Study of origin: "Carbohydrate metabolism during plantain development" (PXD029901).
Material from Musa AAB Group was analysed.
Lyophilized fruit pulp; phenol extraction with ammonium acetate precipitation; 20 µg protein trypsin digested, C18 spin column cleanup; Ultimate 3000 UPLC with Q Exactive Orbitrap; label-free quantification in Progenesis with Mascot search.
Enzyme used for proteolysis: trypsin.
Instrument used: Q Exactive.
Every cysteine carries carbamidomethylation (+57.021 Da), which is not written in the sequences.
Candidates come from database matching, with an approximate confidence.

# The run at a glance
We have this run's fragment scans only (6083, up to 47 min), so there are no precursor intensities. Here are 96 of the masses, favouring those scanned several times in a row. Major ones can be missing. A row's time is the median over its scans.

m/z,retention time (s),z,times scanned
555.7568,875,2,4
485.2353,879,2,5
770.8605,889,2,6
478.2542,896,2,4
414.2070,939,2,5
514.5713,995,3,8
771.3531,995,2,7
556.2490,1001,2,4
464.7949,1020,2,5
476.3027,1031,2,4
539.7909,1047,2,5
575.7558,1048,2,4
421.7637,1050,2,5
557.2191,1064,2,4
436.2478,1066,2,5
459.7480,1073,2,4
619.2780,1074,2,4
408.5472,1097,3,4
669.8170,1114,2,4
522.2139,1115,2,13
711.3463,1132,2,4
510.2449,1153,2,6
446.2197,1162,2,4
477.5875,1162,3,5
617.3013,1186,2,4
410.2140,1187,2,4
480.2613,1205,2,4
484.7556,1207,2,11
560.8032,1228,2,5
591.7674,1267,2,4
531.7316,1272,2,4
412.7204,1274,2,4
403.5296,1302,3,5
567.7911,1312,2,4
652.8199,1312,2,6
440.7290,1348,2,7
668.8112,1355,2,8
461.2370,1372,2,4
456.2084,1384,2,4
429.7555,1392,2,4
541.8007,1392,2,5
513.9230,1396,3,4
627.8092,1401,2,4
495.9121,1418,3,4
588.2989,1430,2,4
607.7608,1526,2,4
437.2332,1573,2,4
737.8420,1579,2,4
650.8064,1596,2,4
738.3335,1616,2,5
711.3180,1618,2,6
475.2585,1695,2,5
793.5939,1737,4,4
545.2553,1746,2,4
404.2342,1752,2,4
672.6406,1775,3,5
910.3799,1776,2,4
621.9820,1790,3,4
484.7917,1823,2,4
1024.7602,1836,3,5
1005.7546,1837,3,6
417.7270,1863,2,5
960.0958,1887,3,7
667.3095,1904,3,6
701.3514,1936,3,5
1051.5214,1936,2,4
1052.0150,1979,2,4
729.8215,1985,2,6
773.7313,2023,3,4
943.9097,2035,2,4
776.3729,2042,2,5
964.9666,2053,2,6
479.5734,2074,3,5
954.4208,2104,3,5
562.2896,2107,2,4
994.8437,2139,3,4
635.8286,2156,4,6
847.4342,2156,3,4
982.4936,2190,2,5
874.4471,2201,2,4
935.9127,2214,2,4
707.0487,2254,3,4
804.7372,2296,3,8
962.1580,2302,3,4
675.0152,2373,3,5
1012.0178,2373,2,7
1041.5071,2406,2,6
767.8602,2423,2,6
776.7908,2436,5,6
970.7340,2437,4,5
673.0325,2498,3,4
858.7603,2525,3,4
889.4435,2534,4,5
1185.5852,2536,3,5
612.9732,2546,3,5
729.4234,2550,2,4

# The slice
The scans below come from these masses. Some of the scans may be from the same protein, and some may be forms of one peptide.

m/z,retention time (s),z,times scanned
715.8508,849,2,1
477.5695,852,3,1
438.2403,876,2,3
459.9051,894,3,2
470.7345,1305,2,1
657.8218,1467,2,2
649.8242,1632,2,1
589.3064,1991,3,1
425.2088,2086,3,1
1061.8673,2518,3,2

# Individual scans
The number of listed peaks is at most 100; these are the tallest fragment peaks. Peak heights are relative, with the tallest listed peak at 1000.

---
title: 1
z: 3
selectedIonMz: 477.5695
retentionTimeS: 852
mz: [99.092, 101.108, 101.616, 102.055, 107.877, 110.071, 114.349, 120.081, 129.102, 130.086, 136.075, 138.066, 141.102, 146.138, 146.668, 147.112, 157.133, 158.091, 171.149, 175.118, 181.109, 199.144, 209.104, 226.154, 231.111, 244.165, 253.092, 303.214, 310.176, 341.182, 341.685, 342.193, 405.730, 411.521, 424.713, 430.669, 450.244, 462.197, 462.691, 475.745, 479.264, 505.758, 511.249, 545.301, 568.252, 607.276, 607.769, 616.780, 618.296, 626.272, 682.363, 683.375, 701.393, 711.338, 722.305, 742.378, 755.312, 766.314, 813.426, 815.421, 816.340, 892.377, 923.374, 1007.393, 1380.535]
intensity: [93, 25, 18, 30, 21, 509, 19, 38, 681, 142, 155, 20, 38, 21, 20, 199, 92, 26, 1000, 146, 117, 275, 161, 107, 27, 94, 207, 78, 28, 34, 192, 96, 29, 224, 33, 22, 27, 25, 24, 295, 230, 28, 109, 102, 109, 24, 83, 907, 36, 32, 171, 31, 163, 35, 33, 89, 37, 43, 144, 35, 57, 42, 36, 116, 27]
Peaks accounted for:
101.108 immonium K
102.055 immonium E
110.071 immonium H
129.102 y1-H2O+
130.086 y1-NH3+
136.075 immonium Y
147.112 y1+
171.149 a2+
199.144 b2+
226.154 internal PK
253.092 internal DH
310.176 y2+
341.182 internal PKD
411.521 y10+++
511.249 y4+
568.252 y9++
607.769 y10-H2O++
616.780 y10++
626.272 y5+
722.305 internal PKDHED
755.312 y6+
892.377 y7+
1007.393 y8+
Assignment: VVPKDHEDSNYK, probability 0.99

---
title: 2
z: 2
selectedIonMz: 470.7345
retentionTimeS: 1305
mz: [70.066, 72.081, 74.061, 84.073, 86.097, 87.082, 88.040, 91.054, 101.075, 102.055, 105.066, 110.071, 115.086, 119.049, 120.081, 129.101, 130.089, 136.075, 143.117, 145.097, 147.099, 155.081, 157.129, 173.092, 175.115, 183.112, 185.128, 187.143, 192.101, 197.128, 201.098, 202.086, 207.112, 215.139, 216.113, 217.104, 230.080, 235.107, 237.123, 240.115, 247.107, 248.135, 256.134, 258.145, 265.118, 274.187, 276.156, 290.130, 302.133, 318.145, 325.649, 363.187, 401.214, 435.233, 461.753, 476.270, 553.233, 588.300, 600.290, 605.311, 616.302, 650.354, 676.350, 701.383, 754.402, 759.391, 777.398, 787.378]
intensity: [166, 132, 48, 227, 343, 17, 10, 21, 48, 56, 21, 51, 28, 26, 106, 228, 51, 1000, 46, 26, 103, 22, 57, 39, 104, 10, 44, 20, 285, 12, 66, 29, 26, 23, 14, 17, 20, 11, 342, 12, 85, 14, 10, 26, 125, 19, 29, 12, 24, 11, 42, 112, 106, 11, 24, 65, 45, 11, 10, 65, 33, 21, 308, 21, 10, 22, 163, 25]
Peaks accounted for:
74.061 immonium T
86.097 immonium L/I
102.055 immonium E
129.101 y1-H2O+
136.075 immonium Y
145.097 internal TA-CO
155.081 internal TA-H2O
173.092 internal TA
237.123 a2+
247.107 b2-H2O+
258.145 y2-H2O+
265.118 b2+
276.156 y2+
302.133 internal TAE
318.145 b3-H2O+
363.187 y3+
476.270 y4+
605.311 y5+
676.350 y6+
759.391 y7-H2O+
777.398 y7+
Assignment: YTAELSEK, probability 0.99

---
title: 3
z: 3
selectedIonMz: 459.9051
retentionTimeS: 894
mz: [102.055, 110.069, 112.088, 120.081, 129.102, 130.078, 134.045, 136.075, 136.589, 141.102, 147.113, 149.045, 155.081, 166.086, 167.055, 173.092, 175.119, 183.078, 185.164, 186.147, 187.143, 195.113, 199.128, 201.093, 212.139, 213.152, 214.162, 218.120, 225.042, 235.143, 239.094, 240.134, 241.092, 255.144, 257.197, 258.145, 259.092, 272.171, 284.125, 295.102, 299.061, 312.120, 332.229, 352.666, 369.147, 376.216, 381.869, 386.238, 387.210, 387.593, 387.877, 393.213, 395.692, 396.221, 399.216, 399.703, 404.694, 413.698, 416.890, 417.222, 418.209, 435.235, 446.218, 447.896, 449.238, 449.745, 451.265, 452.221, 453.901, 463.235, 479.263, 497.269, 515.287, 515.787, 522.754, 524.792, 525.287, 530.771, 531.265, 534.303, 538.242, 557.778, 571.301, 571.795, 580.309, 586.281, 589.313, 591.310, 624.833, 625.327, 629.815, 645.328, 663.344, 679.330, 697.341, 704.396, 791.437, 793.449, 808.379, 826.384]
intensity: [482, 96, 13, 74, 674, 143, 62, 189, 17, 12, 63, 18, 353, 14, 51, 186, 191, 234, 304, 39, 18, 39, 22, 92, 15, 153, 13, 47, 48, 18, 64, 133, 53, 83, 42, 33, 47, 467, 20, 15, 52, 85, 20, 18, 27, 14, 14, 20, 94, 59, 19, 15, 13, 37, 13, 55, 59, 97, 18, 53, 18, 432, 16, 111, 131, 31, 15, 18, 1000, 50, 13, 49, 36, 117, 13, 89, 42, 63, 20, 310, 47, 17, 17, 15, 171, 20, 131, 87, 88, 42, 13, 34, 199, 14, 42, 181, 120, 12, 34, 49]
Peaks accounted for:
102.055 a1+
112.088 immonium R-NH3
136.075 immonium Y
136.589 y2++
173.092 a2+
175.119 y1+
183.078 b2-H2O+
218.120 y3++
240.134 internal EK-H2O
255.144 y2-NH3+
257.197 internal KK
258.145 internal EK
259.092 internal EE
272.171 y2+
312.120 b3-H2O+
386.238 internal EKK
393.213 y9+++
396.221 y6++
413.698 b7-H2O++
416.890 y10+++
417.222 y3-H2O+
418.209 y3-NH3+
435.235 y3+
451.265 y7-H2O++
453.901 prec-H2O+++
463.235 b8-H2O++
515.787 y8-H2O++
524.792 y8++
534.303 y4+
580.309 y9-H2O++
589.313 y9++
624.833 y10++
645.328 y5-H2O+
663.344 y5+
791.437 y6+
826.384 b7-H2O+
Assignment: EAEEKKEVYPR, probability 0.99

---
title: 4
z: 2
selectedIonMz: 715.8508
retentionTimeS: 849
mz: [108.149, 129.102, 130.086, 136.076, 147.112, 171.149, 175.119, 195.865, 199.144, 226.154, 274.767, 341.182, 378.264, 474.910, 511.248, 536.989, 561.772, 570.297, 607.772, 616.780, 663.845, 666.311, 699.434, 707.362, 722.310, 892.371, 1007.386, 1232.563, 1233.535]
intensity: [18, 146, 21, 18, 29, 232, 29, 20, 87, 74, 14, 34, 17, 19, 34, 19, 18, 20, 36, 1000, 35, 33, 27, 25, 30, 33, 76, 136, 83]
Same neutral mass as scan 1, in a different charge state and at about the same time. The peaks in common include that scan's b2+, y1+, y4+, y7+ and y10++.
Peaks accounted for:
129.102 y1-H2O+
130.086 y1-NH3+
136.076 immonium Y
147.112 y1+
171.149 a2+
199.144 b2+
226.154 internal PK
341.182 internal PKD
511.248 y4+
607.772 y10-H2O++
616.780 y10++
666.311 y11++
722.310 internal PKDHED
892.371 y7+
1232.563 y10+
Assignment: VVPKDHEDSNYK, probability 0.90

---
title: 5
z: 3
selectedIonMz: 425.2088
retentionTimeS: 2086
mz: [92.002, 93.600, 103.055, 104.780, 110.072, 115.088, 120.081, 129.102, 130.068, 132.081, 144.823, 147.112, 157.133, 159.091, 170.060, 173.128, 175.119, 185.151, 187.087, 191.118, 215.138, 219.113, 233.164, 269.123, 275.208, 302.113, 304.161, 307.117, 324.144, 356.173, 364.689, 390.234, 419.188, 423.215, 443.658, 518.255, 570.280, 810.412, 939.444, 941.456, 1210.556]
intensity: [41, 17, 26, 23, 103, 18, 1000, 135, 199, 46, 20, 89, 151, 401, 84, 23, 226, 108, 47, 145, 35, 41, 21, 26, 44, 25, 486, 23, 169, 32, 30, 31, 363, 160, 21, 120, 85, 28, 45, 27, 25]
Peaks accounted for:
110.072 immonium H
120.081 immonium F
159.091 immonium W
175.119 y1+
304.161 y2+
324.144 b2+
419.188 y3+
423.215 b3+
518.255 y4+
570.280 b4+
Assignment: WHVFWVDER, probability 0.99

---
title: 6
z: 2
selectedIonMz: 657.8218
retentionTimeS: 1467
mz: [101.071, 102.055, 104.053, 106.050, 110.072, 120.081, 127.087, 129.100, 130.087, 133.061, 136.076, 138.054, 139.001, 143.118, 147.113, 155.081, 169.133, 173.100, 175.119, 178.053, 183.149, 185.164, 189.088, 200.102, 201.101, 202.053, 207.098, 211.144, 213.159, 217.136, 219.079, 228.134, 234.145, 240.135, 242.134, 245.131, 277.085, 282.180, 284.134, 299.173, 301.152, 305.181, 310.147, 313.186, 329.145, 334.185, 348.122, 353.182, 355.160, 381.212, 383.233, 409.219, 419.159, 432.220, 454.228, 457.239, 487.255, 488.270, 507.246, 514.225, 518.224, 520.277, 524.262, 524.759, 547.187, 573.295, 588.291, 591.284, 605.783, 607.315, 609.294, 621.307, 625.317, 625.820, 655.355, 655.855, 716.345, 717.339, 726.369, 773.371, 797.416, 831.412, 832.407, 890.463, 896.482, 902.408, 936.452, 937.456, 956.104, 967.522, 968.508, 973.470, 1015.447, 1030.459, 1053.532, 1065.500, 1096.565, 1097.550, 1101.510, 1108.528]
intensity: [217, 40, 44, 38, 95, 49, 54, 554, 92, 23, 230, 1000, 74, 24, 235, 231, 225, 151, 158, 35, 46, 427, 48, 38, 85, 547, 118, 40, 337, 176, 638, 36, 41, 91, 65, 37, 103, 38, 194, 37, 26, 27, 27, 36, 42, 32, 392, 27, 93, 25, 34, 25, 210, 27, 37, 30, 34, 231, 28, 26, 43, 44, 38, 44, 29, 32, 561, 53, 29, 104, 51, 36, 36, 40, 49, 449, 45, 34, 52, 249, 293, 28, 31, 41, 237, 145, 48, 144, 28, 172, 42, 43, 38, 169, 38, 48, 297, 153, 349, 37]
Peaks accounted for:
102.055 immonium E
104.053 immonium M
106.050 y1+
110.072 immonium H
155.081 b2-CH4SO+
189.088 y2-H2O+
207.098 y2+
219.079 b2+
282.180 internal PIA
348.122 b3+
355.160 b4-CH4SO+
409.219 internal VATH
419.159 b4+
454.228 b5-CH4SO+
488.270 y5+
518.224 b5+
607.315 y6-H2O+
625.820 prec-CH4SO++
726.369 y7+
797.416 y8+
896.482 y9+
967.522 y10+
1096.565 y11+
1108.528 b11+
Assignment: AM(+15.99)EAVATHPIATS, probability 0.99

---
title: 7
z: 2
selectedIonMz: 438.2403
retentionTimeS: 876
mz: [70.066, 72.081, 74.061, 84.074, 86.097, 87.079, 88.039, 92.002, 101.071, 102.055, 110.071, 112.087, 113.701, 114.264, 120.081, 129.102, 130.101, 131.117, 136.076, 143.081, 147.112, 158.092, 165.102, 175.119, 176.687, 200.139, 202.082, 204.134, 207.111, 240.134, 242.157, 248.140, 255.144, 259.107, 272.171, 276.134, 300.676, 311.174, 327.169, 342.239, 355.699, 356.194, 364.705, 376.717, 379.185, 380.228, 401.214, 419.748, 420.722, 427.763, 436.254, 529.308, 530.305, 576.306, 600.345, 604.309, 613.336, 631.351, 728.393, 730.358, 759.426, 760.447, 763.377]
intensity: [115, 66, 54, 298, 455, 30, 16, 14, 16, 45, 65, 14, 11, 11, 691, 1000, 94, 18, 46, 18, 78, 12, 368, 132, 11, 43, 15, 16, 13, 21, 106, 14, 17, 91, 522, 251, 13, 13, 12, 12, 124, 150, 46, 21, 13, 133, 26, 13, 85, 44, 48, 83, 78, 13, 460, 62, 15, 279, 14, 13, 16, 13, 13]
Peaks accounted for:
70.066 immonium P
101.071 immonium Q
102.055 immonium E
112.087 immonium R-NH3
120.081 immonium F
158.092 y1-NH3+
175.119 y1+
200.139 internal AK
248.140 a2+
255.144 y2-NH3+
259.107 b2-NH3+
272.171 y2+
276.134 b2+
300.676 y5++
355.699 y6-H2O++
356.194 y6-NH3++
364.705 y6++
401.214 y3+
529.308 y4+
600.345 y5+
604.309 b5+
Assignment: FQAKEPR, probability 0.99

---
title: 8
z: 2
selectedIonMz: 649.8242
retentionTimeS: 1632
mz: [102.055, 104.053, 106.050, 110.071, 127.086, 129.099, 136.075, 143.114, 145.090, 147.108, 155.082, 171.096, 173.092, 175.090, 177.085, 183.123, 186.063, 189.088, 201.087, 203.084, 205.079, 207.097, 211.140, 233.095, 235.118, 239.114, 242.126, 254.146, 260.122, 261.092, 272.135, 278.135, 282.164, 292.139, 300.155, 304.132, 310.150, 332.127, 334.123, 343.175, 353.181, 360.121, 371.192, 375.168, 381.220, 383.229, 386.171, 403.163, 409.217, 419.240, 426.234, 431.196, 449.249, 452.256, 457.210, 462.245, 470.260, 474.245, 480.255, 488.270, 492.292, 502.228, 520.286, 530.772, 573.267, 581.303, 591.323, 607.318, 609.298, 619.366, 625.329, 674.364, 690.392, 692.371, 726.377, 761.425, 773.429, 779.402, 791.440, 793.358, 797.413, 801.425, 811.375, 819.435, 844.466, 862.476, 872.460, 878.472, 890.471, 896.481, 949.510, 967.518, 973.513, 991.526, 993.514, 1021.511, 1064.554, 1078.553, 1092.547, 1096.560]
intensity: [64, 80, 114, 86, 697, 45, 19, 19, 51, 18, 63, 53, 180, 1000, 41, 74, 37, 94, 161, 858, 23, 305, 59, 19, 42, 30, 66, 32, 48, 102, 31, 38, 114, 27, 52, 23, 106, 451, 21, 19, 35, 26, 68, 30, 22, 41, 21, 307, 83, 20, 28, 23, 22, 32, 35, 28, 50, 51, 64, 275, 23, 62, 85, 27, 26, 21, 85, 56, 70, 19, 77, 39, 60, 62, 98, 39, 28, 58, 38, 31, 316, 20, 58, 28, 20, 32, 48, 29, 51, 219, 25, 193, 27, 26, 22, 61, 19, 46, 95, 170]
Relative to scan 6, this peptide measures about 16.00 Da lighter. The peaks in common include scan 6's y1+, y2+, y5+, y7+, y8+, y9+, y10+ and y11+. Moved by the same mass: that scan's b2+ to 203.084, b3+ to 332.127, b4+ to 403.163, b5+ to 502.228, b11+ to 1092.547.
Peaks accounted for:
102.055 immonium E
104.053 immonium M
106.050 y1+
110.071 immonium H
155.082 internal AT-H2O
173.092 internal AT
175.090 a2+
189.088 y2-H2O+
201.087 internal EA
203.084 b2+
207.097 y2+
233.095 internal ME-CO
235.118 internal HP
239.114 internal TH
260.122 y3-H2O+
261.092 internal ME
278.135 y3+
292.139 internal ATH-H2O
300.155 internal EAV
304.132 a3+
310.150 internal ATH
332.127 b3+
371.192 internal EAVA
375.168 a4+
383.229 internal PIAT
403.163 b4+
409.217 internal VATH
419.240 internal HPIA
431.196 internal MEAV
449.249 internal THPI
470.260 y5-H2O+
488.270 y5+
502.228 b5+
573.267 b6+
607.318 y6-H2O+
625.329 y6+
726.377 y7+
779.402 y8-H2O+
793.358 b8-H2O+
797.413 y8+
811.375 b8+
878.472 y9-H2O+
896.481 y9+
949.510 y10-H2O+
967.518 y10+
993.514 a10+
1021.511 b10+
1064.554 a11+
1078.553 y11-H2O+
1092.547 b11+
1096.560 y11+
Assignment: AMEAVATHPIATS, probability 0.99

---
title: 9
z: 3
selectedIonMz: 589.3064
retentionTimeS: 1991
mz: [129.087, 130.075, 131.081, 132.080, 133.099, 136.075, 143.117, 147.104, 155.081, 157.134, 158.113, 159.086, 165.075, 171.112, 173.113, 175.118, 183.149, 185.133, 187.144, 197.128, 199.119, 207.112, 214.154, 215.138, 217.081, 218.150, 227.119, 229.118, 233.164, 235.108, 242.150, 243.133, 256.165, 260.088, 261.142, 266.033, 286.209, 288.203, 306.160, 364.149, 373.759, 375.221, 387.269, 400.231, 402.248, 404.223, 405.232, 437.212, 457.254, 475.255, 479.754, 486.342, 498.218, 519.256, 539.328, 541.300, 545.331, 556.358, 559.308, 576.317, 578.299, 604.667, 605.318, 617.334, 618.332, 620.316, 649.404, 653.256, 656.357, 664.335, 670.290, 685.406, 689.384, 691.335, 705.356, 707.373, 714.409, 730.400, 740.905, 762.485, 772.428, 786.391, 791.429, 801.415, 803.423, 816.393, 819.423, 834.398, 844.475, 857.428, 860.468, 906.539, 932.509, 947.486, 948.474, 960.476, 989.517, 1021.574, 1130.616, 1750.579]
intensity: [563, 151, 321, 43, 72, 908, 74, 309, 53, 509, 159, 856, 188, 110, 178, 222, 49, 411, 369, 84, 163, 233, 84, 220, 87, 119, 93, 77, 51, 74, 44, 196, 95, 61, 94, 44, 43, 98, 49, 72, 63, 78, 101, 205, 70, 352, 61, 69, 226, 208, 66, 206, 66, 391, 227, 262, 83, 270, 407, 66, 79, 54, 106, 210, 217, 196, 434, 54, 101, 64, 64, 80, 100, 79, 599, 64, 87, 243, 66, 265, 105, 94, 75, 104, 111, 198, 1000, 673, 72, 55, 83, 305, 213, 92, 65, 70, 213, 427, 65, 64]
Peaks accounted for:
136.075 immonium Y
218.150 y2+
519.256 y4+
541.300 b5-H2O+
559.308 b5+
656.357 b6+
705.356 y6+
791.429 a7+
801.415 b7-H2O+
816.393 y7-H2O+
819.423 b7+
834.398 y7+
932.509 b8+
947.486 y8+
Assignment: KLTESPYLESVDWAK, probability 0.99

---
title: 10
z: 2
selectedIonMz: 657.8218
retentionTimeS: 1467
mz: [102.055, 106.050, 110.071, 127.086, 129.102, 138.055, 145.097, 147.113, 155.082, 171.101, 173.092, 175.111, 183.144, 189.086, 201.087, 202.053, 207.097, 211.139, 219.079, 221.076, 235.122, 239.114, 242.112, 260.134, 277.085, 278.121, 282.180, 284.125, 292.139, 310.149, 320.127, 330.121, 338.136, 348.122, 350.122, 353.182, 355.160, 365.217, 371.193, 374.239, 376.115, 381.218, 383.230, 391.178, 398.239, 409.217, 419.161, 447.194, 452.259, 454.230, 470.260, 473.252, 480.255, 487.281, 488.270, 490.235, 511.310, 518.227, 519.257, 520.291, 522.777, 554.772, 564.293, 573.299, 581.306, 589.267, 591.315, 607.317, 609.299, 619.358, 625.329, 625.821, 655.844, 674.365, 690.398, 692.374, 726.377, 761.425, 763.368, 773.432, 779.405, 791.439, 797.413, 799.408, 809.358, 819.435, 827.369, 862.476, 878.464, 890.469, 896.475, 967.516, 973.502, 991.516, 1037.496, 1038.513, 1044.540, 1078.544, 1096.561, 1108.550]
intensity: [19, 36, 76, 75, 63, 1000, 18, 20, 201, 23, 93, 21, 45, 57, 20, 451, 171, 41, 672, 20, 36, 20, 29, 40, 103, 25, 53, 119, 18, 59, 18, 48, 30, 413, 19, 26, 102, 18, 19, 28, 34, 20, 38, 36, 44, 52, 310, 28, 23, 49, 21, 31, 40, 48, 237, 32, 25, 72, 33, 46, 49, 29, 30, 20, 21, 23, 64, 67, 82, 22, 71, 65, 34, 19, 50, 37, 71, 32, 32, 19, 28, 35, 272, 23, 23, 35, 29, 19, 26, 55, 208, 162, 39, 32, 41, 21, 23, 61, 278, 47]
The same precursor as scan 6 and at about the same time. Recurring here: scan 6's y1+, y2+, y5+, y7+, y8+, y9+, y10+ and y11+.
Peaks accounted for:
102.055 immonium E
106.050 y1+
110.071 immonium H
145.097 internal AT-CO
155.082 b2-CH4SO+
173.092 internal AT
189.086 y2-H2O+
201.087 internal EA
207.097 y2+
219.079 b2+
239.114 internal TH
277.085 internal M(+15.99)E
282.180 internal PIA
284.125 b3-CH4SO+
292.139 internal ATH-H2O
310.149 internal ATH
320.127 a3+
348.122 b3+
355.160 b4-CH4SO+
371.193 internal EAVA
383.230 internal PIAT
409.217 internal VATH
419.161 b4+
454.230 b5-CH4SO+
470.260 y5-H2O+
488.270 y5+
490.235 a5+
518.227 b5+
519.257 b10++
554.772 b11++
589.267 b6+
607.317 y6-H2O+
625.329 y6+
625.821 prec-CH4SO++
726.377 y7+
763.368 b8-CH4SO+
779.405 y8-H2O+
797.413 y8+
809.358 b8-H2O+
827.369 b8+
878.464 y9-H2O+
896.475 y9+
967.516 y10+
973.502 b10-CH4SO+
1037.496 b10+
1044.540 b11-CH4SO+
1078.544 y11-H2O+
1096.561 y11+
1108.550 b11+
Assignment: AM(+15.99)EAVATHPIATS, probability 0.99

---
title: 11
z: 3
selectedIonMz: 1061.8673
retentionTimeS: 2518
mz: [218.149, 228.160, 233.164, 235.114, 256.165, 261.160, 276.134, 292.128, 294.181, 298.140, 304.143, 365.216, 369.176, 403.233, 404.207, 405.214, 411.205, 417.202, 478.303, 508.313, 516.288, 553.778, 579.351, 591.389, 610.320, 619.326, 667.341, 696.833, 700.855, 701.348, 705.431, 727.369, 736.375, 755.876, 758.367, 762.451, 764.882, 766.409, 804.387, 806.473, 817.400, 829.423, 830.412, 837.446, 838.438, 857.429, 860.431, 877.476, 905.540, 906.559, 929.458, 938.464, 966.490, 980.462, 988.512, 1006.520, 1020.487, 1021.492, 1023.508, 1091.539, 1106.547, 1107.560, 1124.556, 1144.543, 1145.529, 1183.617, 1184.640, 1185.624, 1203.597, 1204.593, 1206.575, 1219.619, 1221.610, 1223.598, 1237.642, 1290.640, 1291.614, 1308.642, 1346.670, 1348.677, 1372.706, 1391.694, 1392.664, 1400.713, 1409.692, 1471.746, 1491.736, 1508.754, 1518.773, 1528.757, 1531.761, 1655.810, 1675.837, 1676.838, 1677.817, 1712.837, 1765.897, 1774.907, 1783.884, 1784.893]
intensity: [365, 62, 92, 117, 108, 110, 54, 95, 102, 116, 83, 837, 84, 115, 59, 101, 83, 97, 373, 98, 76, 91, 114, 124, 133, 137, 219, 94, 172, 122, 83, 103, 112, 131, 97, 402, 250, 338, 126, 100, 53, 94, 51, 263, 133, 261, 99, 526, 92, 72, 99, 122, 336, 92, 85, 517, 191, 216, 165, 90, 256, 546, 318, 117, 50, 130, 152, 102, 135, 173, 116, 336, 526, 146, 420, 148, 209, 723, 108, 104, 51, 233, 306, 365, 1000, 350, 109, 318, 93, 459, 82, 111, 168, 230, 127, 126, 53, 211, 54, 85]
Peaks accounted for: nothing assigned
Assignment: unassigned
Several fragments fit a peptide of similar m/z: SSEILHVAEGTLYAGFVTSNTENGNLLFAK [z=3] - y2+ 218.149, y3+ 365.216, y4+ 478.303, y5+ 591.389, b6+ 667.341, y6+ 705.431, y7+ 762.451, b7+ 766.409, b8+ 837.446, b9+ 966.490, b10+ 1023.508, b11+ 1124.556, b12+ 1237.642, b13+ 1400.713, b14+ 1471.746, b15+ 1528.757, b16+ 1675.837, b17+ 1774.907

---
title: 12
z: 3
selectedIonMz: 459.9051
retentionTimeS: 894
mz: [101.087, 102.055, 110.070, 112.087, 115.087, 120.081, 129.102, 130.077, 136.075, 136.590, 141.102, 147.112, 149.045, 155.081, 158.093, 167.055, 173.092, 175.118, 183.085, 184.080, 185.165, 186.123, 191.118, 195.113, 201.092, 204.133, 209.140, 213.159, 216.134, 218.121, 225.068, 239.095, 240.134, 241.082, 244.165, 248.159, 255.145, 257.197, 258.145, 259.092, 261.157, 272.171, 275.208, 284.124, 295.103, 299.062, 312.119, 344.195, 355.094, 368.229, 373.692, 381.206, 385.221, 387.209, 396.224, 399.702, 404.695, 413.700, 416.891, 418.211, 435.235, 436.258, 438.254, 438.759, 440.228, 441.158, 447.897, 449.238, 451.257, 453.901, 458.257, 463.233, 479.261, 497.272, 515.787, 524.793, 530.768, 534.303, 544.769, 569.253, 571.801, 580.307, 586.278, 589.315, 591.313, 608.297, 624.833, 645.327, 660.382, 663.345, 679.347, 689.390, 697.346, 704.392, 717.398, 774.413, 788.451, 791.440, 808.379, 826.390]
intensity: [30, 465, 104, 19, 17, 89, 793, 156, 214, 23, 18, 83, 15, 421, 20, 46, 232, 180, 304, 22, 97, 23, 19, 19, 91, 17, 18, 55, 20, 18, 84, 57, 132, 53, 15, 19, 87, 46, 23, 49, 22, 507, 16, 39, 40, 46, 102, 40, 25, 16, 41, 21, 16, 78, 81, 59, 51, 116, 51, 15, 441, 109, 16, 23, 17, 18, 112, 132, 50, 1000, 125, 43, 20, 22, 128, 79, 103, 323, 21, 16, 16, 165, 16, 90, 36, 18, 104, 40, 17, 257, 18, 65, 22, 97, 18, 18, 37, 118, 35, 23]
The same precursor as scan 3 and at about the same time. Shared peaks include scan 3's y4+, y5+, y6+, y6++, y8++, y9++, y10++ and y10+++.
Peaks accounted for:
102.055 a1+
112.087 immonium R-NH3
136.075 immonium Y
136.590 y2++
158.093 y1-NH3+
173.092 a2+
175.118 y1+
218.121 y3++
240.134 internal EK-H2O
241.082 internal EE-H2O
255.145 y2-NH3+
257.197 internal KK
258.145 internal EK
259.092 internal EE
272.171 y2+
312.119 b3-H2O+
396.224 y6++
413.700 b7-H2O++
416.891 y10+++
418.211 y3-NH3+
435.235 y3+
441.158 b4-H2O+
453.901 prec-H2O+++
463.233 b8-H2O++
515.787 y8-H2O++
524.793 y8++
534.303 y4+
544.769 b9-H2O++
569.253 b5-H2O+
580.307 y9-H2O++
589.315 y9++
624.833 y10++
663.345 y5+
697.346 b6-H2O+
774.413 y6-NH3+
791.440 y6+
826.390 b7-H2O+
Assignment: EAEEKKEVYPR, probability 0.99

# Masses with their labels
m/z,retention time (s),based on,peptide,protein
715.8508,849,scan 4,VVPKDHEDSNYK,6-phosphogluconolactonase (A0A804HZH5)
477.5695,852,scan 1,VVPKDHEDSNYK,6-phosphogluconolactonase (A0A804HZH5)
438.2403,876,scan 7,FQAKEPR,aminocyclopropanecarboxylate oxidase (A0A1L2FNE0)
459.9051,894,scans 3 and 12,EAEEKKEVYPR,aminocyclopropanecarboxylate oxidase (A0A1L2FNE0)
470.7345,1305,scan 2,YTAELSEK,6-phosphogluconolactonase (A0A804HZH5)
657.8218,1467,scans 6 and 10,AM(+15.99)EAVATHPIATS,aminocyclopropanecarboxylate oxidase (A0A1L2FNE0)
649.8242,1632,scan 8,AMEAVATHPIATS,aminocyclopropanecarboxylate oxidase (A0A1L2FNE0)
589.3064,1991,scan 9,KLTESPYLESVDWAK,6-phosphogluconolactonase (A0A804HZH5)
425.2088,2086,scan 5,WHVFWVDER,6-phosphogluconolactonase (A0A804HZH5)
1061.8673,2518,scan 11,not assigned,-

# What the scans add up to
- Scans 1, 2, 4, 5 and 9: 4 peptides of 6-phosphogluconolactonase (GSMUA_60510.1, A0A804HZH5, Musa acuminata). These scans cover residues 104-111 and 134-169 of its 340 residues.
- Scans 3, 6, 7, 8, 10 and 12: 3 peptides of aminocyclopropanecarboxylate oxidase (A0A1L2FNE0, Musa AAB). These scans cover residues 269-279, 294-300 and 306-318 of its 318 residues.